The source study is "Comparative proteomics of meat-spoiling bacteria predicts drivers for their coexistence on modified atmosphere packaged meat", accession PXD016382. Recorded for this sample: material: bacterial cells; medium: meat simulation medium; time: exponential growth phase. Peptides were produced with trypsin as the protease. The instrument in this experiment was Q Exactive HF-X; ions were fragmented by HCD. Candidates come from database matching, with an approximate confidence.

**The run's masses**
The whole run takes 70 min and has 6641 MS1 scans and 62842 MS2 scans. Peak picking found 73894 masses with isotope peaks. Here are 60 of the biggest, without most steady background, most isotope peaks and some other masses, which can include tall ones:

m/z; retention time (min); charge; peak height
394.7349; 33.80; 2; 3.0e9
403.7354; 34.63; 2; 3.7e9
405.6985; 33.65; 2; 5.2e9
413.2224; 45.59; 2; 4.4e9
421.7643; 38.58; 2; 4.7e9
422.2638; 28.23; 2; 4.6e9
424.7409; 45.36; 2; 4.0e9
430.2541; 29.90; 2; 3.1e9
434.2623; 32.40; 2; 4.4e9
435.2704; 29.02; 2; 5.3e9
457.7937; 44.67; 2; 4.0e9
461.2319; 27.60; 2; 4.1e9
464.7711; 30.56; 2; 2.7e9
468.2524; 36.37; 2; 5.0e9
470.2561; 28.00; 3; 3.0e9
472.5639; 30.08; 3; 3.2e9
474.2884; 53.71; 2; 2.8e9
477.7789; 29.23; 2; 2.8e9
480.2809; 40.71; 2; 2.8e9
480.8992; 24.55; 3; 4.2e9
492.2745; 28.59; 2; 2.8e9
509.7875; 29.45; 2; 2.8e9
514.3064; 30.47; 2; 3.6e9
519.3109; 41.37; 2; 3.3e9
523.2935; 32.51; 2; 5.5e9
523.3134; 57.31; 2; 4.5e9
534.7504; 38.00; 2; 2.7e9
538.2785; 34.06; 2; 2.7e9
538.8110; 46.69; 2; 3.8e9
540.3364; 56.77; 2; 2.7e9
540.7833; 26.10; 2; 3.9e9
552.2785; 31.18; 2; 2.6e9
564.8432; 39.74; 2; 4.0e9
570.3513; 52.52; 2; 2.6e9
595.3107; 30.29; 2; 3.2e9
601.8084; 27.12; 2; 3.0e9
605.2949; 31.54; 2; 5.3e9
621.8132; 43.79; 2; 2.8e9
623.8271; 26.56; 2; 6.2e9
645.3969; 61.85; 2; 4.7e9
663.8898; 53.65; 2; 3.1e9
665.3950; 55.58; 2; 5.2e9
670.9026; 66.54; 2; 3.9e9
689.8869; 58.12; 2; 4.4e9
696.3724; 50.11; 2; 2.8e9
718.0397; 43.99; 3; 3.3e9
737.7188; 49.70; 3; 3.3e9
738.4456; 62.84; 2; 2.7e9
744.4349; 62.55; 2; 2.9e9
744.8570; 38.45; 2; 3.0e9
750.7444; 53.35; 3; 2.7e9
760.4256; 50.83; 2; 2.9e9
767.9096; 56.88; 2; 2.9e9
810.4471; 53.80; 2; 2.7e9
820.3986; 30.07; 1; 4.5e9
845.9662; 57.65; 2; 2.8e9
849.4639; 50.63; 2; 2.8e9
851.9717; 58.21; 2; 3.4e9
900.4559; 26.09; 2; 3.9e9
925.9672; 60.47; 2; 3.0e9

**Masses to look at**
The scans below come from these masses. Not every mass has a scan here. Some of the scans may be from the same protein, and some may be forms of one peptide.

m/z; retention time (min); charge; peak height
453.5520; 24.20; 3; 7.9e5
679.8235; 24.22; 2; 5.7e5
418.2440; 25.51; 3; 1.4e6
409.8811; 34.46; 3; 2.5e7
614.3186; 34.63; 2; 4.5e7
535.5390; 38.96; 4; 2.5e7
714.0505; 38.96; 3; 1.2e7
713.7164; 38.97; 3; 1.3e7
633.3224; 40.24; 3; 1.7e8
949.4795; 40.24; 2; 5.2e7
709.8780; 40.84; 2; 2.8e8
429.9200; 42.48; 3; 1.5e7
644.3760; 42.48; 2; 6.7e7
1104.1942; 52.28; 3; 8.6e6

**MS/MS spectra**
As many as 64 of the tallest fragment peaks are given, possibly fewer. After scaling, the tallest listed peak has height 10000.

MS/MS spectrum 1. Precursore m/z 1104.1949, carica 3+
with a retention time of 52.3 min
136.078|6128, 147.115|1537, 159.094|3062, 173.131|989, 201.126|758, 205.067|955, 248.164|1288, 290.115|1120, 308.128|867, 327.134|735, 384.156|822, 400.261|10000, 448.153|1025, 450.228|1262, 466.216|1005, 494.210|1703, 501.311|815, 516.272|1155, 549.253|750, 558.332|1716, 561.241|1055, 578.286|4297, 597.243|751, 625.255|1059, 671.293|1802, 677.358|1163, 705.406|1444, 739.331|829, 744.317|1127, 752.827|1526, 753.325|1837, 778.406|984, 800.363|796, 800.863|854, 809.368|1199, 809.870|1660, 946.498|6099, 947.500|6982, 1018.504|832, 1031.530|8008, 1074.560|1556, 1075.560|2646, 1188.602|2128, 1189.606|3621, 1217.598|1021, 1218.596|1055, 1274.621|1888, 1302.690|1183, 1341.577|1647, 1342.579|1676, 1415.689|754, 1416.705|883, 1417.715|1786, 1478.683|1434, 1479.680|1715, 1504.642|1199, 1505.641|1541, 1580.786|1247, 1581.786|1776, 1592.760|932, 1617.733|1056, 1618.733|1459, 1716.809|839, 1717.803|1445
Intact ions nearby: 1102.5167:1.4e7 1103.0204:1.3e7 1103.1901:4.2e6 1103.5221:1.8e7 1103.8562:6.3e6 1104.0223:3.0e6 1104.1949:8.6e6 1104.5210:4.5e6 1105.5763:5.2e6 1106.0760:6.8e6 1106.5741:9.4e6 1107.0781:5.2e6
Fragment ions: 136.078: imm. Y | 147.115: y1 | 173.131: a2 | 201.126: b2 | 308.128: int(GSY) | 327.134: int(PND) | 400.261: y4 | 501.311: y5 | 516.272: y10^2 | 558.332: y6 | 671.293: b12^2 | 705.406: y7 | 752.827: b13^2 | 753.325: b13^2 iso1 | 800.363: b14-H2O^2 | 800.863: b14-H2O^2 iso1 | 809.368: b14^2 | 809.870: b14^2 iso1 | 1031.530: y10 | 1217.598: y12 | 1218.596: y12 iso1 | 1274.621: y13 | 1341.577: b12 | 1342.579: b12 iso1 | 1478.683: y15 | 1479.680: y15 iso1 | 1504.642: b13 | 1505.641: b13 iso1 | 1617.733: b14 | 1618.733: b14 iso1 | 1716.809: b15 | 1717.803: b15 iso1
Peptide: TVTTEHGSYSYDYLVLGM(+15.99)GGEPNDFGTPGVK isolated at M+3
Confidence: 90%

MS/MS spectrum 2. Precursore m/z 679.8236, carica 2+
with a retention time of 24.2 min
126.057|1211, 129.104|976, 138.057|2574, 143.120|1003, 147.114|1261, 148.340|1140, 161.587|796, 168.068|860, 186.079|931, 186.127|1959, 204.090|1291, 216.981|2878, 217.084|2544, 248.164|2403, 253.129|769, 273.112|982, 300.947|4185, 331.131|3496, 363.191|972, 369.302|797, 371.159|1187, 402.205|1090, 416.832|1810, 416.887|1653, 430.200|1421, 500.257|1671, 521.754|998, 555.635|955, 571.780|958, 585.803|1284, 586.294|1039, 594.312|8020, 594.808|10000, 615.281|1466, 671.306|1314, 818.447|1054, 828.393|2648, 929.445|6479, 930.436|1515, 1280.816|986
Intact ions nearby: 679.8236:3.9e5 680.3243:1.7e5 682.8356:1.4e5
Fragment ions: 129.104: y1-H2O | 147.114: y1 | 217.084: b2 | 248.164: y2 | 331.131: b3 | 363.191: y3 | 402.205: a4 | 430.200: b4 | 500.257: y4 | 571.780: y10^2 | 615.281: y5 | 671.306: p-NH3^2 | 828.393: y7 | 929.445: y8
Peptide: TDNVTNVDHDTK
Confidence: 99%

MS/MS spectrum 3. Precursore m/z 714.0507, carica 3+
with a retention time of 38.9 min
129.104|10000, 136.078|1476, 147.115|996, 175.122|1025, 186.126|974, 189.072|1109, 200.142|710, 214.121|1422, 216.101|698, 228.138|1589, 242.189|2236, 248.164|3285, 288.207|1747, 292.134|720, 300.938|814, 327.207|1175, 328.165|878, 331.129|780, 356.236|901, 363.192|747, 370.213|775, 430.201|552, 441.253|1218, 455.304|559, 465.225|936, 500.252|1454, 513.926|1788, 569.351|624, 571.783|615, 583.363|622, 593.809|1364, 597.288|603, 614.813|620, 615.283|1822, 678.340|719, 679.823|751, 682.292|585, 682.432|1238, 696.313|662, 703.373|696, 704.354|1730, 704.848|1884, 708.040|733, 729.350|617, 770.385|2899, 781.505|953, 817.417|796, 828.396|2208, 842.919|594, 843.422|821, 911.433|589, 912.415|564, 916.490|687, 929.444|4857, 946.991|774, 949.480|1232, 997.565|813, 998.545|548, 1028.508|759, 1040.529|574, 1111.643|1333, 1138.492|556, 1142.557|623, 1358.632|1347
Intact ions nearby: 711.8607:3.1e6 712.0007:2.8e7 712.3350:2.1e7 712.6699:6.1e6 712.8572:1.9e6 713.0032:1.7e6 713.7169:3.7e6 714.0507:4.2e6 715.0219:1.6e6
Fragment ions: 129.104: y1-H2O | 147.115: y1 | 186.126: int(NV-CO) | 200.142: int(NL-CO) | 214.121: int(NV) | 216.101: int(TN) | 228.138: int(NL) | 242.189: b2 | 248.164: y2 | 327.207: int(VNL) | 328.165: int(NVN) | 331.129: int(TDN) | 356.236: b3 | 363.192: y3 | 430.201: int(VTDN) | 441.253: int(NVNL) | 455.304: b4 | 465.225: y8^2 | 500.252: y4 | 569.351: b5 | 571.783: y10^2 | 615.283: y5 | 679.823: y12^2 | 682.432: b6 | 708.040: p-NH3^3 | 729.350: y13^2 | 781.505: b7 | 828.396: y7 | 842.919: y15^2 | 843.422: y15^2 iso1 | 911.433: y8-H2O | 912.415: y8-NH3 | 929.444: y8 | 949.480: y17^2 | 1028.508: y9 | 1142.557: y10 | 1358.632: y12
Peptide: LKNVNLVTDNVTNVDHDTK isolated at M+1
Confidence: 99%

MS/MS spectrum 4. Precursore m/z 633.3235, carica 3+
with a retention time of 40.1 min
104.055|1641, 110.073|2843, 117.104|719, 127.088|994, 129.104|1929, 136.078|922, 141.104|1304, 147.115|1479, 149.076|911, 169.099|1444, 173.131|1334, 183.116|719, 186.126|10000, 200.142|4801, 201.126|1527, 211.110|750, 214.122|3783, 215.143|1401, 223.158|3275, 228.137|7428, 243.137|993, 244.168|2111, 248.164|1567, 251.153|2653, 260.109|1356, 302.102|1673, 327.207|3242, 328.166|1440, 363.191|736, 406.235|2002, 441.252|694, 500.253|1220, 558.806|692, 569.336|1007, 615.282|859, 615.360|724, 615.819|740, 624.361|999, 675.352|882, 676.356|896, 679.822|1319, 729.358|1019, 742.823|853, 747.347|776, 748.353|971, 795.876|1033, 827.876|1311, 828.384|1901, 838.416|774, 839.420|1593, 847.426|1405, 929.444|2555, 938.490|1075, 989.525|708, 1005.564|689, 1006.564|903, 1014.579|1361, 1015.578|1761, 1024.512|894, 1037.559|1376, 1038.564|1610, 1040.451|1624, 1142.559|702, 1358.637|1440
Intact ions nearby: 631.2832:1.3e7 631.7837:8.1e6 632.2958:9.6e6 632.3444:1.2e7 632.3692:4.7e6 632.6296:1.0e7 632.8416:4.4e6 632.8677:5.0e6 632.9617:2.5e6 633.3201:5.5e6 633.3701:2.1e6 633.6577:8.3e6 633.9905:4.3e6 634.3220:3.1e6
Against scan 2, the neutral mass is about 539.32 Da heavier. Recurring here: that scan's y1, y2, y3, y4, y5 and y8.
Fragment ions: 110.073: imm. H | 129.104: y1-H2O | 147.115: y1 | 186.126: a2 | 214.122: b2 | 248.164: y2 | 327.207: int(VNL) | 328.166: b3 | 363.191: y3 | 441.252: b4 | 500.253: y4 | 615.282: y5 | 679.822: y12^2 | 729.358: y13^2 | 929.444: y8 | 1142.559: y10 | 1358.637: y12
Peptide: NVNLVTDNVTNVDHDTK
Confidence: 99%

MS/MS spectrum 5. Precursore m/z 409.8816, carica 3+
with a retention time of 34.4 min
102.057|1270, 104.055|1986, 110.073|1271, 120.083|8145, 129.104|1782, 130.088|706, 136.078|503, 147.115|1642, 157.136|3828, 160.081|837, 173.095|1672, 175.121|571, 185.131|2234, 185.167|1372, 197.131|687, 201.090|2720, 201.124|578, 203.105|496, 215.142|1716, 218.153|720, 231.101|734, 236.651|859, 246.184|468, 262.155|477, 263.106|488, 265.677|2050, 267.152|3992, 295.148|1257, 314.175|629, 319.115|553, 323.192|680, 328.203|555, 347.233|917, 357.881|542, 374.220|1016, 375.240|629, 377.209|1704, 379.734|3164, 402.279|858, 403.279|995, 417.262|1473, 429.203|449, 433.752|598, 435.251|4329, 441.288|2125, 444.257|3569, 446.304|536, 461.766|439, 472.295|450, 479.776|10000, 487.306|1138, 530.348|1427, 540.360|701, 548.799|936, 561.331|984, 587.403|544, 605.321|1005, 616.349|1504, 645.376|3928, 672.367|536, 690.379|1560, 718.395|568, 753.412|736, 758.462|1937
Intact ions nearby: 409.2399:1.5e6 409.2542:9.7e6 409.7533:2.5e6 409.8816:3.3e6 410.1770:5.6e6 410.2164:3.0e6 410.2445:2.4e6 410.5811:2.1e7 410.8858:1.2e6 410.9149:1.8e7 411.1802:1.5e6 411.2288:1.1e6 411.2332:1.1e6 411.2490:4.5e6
Fragment ions: 102.057: imm. E | 104.055: imm. M | 110.073: imm. H | 175.121: y1 | 374.220: y4 | 377.209: y7^2 | 433.752: y8^2 | 487.306: y5 | 548.799: y10^2 | 616.349: y6 | 753.412: y7
Peptide: MTELHEIAGAR
Confidence: 90%

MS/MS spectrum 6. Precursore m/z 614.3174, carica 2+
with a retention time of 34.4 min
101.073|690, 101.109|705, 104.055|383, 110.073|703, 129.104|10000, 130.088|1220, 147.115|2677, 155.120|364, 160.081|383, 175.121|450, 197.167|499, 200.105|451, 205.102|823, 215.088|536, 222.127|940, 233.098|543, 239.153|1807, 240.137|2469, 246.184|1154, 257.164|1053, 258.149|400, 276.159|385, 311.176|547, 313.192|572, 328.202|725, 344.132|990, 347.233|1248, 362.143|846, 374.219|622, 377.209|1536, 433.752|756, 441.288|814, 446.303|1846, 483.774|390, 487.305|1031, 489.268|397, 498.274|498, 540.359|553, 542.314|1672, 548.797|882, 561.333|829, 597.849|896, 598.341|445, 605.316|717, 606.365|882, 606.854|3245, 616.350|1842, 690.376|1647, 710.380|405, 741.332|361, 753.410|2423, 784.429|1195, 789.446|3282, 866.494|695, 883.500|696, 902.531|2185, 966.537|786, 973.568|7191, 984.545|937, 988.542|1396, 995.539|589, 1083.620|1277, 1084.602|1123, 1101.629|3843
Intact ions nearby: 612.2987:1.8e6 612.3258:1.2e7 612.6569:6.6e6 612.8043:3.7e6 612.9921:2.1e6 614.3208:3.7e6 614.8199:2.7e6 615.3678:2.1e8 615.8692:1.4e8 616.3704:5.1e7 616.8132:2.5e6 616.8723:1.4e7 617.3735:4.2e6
Same neutral mass as scan 5, at another charge and at about the same time. The peaks in common include that scan's y1, y4, y5, y6, y7, y7^2, y8^2 and y10^2.
Fragment ions: 104.055: imm. M | 110.073: imm. H | 175.121: y1 | 200.105: int(AGA) | 205.102: a2 | 215.088: b2-H2O | 233.098: b2 | 313.192: int(IAGA) | 344.132: b3-H2O | 362.143: b3 | 374.219: y4 | 377.209: y7^2 | 433.752: y8^2 | 487.305: y5 | 489.268: y9-H2O^2 | 498.274: y9^2 | 548.797: y10^2 | 598.341: y6-H2O | 605.316: p-H2O^2 | 616.350: y6 | 741.332: b6 | 753.410: y7 | 866.494: y8 | 995.539: y9
Peptide: MTELHEIAGAR
Confidence: 99%

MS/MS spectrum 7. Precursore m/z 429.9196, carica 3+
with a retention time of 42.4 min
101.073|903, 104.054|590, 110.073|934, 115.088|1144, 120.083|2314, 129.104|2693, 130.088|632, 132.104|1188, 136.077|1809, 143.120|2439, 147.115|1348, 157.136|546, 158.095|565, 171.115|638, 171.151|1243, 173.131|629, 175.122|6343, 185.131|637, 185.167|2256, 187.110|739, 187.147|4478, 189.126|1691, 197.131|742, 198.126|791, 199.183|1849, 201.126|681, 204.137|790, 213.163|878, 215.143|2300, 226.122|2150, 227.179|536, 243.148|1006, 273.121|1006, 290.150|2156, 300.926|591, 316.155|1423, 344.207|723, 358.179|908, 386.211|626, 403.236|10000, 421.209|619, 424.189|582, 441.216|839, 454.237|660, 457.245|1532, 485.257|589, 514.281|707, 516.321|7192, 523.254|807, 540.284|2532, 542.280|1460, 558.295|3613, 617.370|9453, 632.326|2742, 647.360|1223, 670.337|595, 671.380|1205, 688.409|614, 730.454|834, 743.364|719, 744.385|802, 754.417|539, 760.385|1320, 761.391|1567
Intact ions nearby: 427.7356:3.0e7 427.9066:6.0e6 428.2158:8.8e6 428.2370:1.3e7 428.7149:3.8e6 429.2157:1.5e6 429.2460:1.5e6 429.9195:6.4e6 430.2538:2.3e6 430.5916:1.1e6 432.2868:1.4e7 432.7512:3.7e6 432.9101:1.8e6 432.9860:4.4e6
Fragment ions: 158.095: y1-NH3 | 173.131: int(VT-CO) | 175.122: y1 | 187.147: int(TI-CO) | 197.131: int(TI-H2O) | 199.183: int(LI-CO) | 201.126: int(VT) | 215.143: int(TI) | 226.122: b2-NH3 | 227.179: int(LI) | 243.148: b2 | 273.121: y2-NH3 | 290.150: y2 | 316.155: int(DVT) | 358.179: b3 | 386.211: y3-NH3 | 403.236: y3 | 457.245: b4 | 516.321: y4 | 540.284: b5-H2O | 558.295: b5 | 617.370: y5 | 671.380: b6 | 730.454: y6 | 754.417: b7-H2O
Peptide: NKDVTITLIDR
Confidence: 99%

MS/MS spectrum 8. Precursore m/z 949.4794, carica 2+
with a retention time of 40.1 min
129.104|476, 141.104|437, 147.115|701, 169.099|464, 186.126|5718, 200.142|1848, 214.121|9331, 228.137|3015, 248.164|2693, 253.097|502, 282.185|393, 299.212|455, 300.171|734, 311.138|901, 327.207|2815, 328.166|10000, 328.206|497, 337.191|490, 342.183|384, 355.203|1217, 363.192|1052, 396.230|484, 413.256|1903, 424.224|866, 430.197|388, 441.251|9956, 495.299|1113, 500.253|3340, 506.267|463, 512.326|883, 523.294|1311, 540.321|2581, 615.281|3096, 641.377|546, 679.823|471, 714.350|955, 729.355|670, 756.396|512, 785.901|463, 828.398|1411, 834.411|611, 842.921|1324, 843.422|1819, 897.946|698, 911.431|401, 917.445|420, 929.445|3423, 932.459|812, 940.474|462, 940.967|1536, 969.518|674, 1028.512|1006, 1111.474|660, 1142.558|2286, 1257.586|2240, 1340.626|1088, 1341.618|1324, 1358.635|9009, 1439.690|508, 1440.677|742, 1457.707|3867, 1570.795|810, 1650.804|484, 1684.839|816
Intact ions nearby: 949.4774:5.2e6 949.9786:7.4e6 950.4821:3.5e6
Same neutral mass as scan 4, in a different charge state and at about the same time. Shared peaks include scan 4's y3, y4, y5, y8, y10, y12, y12^2 and y13^2.
Fragment ions: 129.104: y1-H2O | 147.115: y1 | 186.126: a2 | 200.142: int(NL-CO) | 214.121: b2 | 228.137: int(NL) | 248.164: y2 | 253.097: int(DH) | 300.171: a3 | 311.138: b3-NH3 | 327.207: int(VNL) | 328.166: b3 | 363.192: y3 | 413.256: a4 | 424.224: b4-NH3 | 430.197: int(VTDN) | 441.251: b4 | 500.253: y4 | 512.326: a5 | 523.294: b5-NH3 | 540.321: b5 | 615.281: y5 | 679.823: y12^2 | 714.350: y6 | 729.355: y13^2 | 756.396: b7 | 785.901: y14^2 | 828.398: y7 | 834.411: y15-NH3^2 | 842.921: y15^2 | 843.422: y15^2 iso1 | 911.431: y8-H2O | 929.445: y8 | 940.474: p-H2O^2 | 940.967: p-NH3^2 | 969.518: b9 | 1028.512: y9 | 1142.558: y10 | 1257.586: y11 | 1340.626: y12-H2O | 1341.618: y12-NH3 | 1358.635: y12 | 1439.690: y13-H2O | 1440.677: y13-NH3 | 1457.707: y13 | 1570.795: y14 | 1650.804: b15 | 1684.839: y15
Peptide: NVNLVTDNVTNVDHDTK
Confidence: 99%

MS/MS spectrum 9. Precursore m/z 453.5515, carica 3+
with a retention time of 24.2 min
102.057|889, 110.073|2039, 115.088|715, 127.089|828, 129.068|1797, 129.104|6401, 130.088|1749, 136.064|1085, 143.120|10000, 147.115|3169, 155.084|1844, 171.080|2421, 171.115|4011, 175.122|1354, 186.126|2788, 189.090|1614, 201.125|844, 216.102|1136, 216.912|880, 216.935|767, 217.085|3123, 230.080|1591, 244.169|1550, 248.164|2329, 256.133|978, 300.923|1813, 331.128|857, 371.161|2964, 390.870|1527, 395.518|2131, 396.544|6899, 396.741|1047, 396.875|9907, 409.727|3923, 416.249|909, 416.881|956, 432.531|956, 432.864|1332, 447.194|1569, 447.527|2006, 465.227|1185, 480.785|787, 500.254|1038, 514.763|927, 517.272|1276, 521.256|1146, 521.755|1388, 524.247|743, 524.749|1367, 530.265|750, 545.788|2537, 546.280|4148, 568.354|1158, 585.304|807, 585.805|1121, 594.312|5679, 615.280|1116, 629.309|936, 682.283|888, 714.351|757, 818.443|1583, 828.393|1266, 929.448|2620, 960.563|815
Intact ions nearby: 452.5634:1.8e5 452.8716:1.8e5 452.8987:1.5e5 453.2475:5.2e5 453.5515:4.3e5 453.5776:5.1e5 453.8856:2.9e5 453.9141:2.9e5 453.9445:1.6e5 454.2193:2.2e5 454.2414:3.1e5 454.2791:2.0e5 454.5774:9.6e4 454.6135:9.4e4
Same neutral mass as scan 2, at another charge and at about the same time. Shared peaks include that scan's b2, b3, y1, y2, y4, y5, y7 and y8.
Fragment ions: 110.073: imm. H | 129.104: y1-H2O | 130.088: y1-NH3 | 147.115: y1 | 189.090: a2 | 217.085: b2 | 248.164: y2 | 331.128: b3 | 465.227: y8^2 | 500.254: y4 | 514.763: y9^2 | 615.280: y5 | 714.351: y6 | 828.393: y7 | 929.448: y8
Peptide: TDNVTNVDHDTK
Confidence: 99%

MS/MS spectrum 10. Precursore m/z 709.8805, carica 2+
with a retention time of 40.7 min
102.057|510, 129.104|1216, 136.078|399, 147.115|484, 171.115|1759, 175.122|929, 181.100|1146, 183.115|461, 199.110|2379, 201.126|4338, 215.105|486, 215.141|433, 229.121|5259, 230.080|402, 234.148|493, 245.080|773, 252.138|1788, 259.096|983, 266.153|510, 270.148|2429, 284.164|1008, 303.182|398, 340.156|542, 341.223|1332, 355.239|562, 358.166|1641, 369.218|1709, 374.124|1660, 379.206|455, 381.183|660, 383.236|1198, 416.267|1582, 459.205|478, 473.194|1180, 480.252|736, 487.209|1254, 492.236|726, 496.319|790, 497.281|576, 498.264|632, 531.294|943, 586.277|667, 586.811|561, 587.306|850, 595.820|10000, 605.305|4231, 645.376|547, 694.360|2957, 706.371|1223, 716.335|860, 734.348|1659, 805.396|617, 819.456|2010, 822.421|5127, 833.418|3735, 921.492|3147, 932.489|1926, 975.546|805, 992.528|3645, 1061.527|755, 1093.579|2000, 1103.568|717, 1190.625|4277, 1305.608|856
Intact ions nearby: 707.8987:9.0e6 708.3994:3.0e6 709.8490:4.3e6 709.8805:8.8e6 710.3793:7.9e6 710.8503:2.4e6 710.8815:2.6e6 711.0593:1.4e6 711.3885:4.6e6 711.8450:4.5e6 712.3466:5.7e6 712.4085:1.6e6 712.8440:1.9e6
Fragment ions: 102.057: imm. E | 136.078: imm. Y | 171.115: int(AV) | 175.122: y1 | 181.100: int(PT-H2O) | 199.110: int(PT) | 201.126: a2 | 229.121: b2 | 252.138: int(PTA-H2O) | 270.148: int(PTA) | 303.182: y2 | 369.218: int(PTAV) | 416.267: y3 | 480.252: b5-H2O | 497.281: int(PTAVQ) | 498.264: b5 | 531.294: y4 | 586.811: y10-H2O^2 | 587.306: y10-NH3^2 | 595.820: y10^2 | 694.360: y5 | 805.396: y6-NH3 | 822.421: y6 | 921.492: y7 | 992.528: y8 | 1093.579: y9 | 1190.625: y10
Peptide: VEPTAVQYDLQR
Confidence: 99%
Further peaks fit a co-eluting peptide: IDEEVVEPEMTK, 2+, precursor 709.85. Ions: 147.115: y1 | 358.166: b3 | 379.206: y3 | 487.209: b4 | 586.277: b5 | 605.305: y5 | 734.348: y6 | 833.418: y7 | 932.489: y8 | 1061.527: y9 | 1305.608: y11

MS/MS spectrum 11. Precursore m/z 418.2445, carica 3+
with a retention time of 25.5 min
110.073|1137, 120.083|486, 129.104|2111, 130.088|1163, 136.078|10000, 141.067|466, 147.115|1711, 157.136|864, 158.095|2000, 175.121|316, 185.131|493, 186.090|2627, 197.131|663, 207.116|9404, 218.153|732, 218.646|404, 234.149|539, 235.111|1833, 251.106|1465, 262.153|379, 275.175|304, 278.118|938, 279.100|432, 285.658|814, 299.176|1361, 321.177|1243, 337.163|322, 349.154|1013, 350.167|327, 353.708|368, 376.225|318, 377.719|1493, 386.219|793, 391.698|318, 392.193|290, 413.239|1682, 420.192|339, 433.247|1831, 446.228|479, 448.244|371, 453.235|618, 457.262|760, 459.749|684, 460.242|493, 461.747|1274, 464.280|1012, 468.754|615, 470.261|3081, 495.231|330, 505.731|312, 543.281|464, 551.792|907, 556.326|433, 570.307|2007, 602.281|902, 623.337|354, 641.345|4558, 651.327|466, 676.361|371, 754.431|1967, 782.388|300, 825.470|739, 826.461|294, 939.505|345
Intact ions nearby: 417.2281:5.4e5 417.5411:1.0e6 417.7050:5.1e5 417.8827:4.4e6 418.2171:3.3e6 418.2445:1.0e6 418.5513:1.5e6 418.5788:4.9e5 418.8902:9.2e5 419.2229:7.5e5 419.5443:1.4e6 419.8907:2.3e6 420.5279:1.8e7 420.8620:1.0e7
Fragment ions: 110.073: imm. H | 129.104: y1-H2O | 130.088: y1-NH3 | 147.115: y1 | 218.153: y2 | 353.708: b6^2 | 386.219: y7-H2O^2 | 459.749: b8-H2O^2 | 460.242: b8-NH3^2 | 464.280: b4 | 468.754: b8^2 | 676.361: y6
Peptide: LRGHIEETVAK
Confidence: 90%

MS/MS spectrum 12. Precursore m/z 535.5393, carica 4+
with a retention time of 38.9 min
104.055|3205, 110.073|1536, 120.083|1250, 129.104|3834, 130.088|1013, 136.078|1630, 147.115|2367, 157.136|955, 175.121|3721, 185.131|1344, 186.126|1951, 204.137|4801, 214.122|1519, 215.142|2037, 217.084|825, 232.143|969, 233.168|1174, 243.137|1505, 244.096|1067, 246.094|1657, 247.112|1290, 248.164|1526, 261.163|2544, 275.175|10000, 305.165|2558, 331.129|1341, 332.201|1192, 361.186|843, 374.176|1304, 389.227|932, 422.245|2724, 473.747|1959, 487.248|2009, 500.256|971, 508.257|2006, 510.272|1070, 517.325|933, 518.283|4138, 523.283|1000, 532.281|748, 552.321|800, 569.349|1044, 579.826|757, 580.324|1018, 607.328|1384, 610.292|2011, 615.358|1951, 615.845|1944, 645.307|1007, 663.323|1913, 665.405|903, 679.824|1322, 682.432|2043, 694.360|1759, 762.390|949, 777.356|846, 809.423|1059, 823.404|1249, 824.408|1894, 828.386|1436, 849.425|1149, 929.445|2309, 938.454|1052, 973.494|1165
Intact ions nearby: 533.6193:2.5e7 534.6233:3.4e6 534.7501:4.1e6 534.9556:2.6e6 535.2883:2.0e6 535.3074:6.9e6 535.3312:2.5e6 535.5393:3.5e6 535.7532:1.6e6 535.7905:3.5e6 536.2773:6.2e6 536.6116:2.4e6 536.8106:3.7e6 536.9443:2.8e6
Compared with scan 4, the neutral mass is about 241.18 Da heavier. Shared peaks include that scan's y1, y2, y4, y8 and y12^2. Moved by the same mass: scan 4's b3 to 569.349 (b5 here), b4 to 682.432 (b6 here).
Fragment ions: 110.073: imm. H | 129.104: y1-H2O | 130.088: y1-NH3 | 147.115: y1 | 248.164: y2 | 500.256: y4 | 552.321: b5-NH3 | 569.349: b5 | 665.405: b6-NH3 | 679.824: y12^2 | 682.432: b6 | 828.386: y7 | 929.445: y8
Peptide: LKNVNLVTDNVTNVDHDTK
Confidence: 90%
Further peaks fit a co-eluting peptide: MNESVFEGR, 2+, precursor 534.75. Ions: 175.121: y1 | 232.143: y2 | 246.094: b2 | 361.186: y3 | 508.257: y4 | 607.328: y5 | 694.360: y6 | 823.404: y7

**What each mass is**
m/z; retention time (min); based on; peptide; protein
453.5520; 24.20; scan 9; TDNVTNVDHDTK; NADH:ubiquinone reductase (non-electrogenic) (A0AAW9KBH1)
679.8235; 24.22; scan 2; TDNVTNVDHDTK; NADH:ubiquinone reductase (non-electrogenic) (A0AAW9KBH1)
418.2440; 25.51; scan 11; LRGHIEETVAK; NADH:ubiquinone reductase (non-electrogenic) (A0AAW9KBH1)
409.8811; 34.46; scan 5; MTELHEIAGAR; NADH:ubiquinone reductase (non-electrogenic) (A0AAW9KBH1)
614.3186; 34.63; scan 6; MTELHEIAGAR; NADH:ubiquinone reductase (non-electrogenic) (A0AAW9KBH1)
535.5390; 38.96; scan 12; LKNVNLVTDNVTNVDHDTK; NADH:ubiquinone reductase (non-electrogenic) (A0AAW9KBH1)
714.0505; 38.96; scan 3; LKNVNLVTDNVTNVDHDTK isolated at M+1; NADH:ubiquinone reductase (non-electrogenic) (A0AAW9KBH1)
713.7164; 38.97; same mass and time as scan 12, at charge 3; LKNVNLVTDNVTNVDHDTK; NADH:ubiquinone reductase (non-electrogenic) (A0AAW9KBH1)
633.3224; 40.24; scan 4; NVNLVTDNVTNVDHDTK; NADH:ubiquinone reductase (non-electrogenic) (A0AAW9KBH1)
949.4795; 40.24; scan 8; NVNLVTDNVTNVDHDTK; NADH:ubiquinone reductase (non-electrogenic) (A0AAW9KBH1)
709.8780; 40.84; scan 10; VEPTAVQYDLQR; NADH:ubiquinone reductase (non-electrogenic) (A0AAW9KBH1)
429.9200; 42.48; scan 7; NKDVTITLIDR; NADH:ubiquinone reductase (non-electrogenic) (A0AAW9KBH1)
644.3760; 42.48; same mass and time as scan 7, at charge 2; NKDVTITLIDR; NADH:ubiquinone reductase (non-electrogenic) (A0AAW9KBH1)
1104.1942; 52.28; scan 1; TVTTEHGSYSYDYLVLGM(+15.99)GGEPNDFGTPGVK isolated at M+3; NADH:ubiquinone reductase (non-electrogenic) (A0AAW9KBH1)

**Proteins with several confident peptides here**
- Scans 1, 2, 3, 4, 5, 6, 7, 8, 9, 10, 11 and 12: 8 peptides of NADH:ubiquinone reductase (non-electrogenic) (RAK27_12665, A0AAW9KBH1). These scans cover residues 29-39, 46-68, 73-122 and 137-147 of its 620 residues.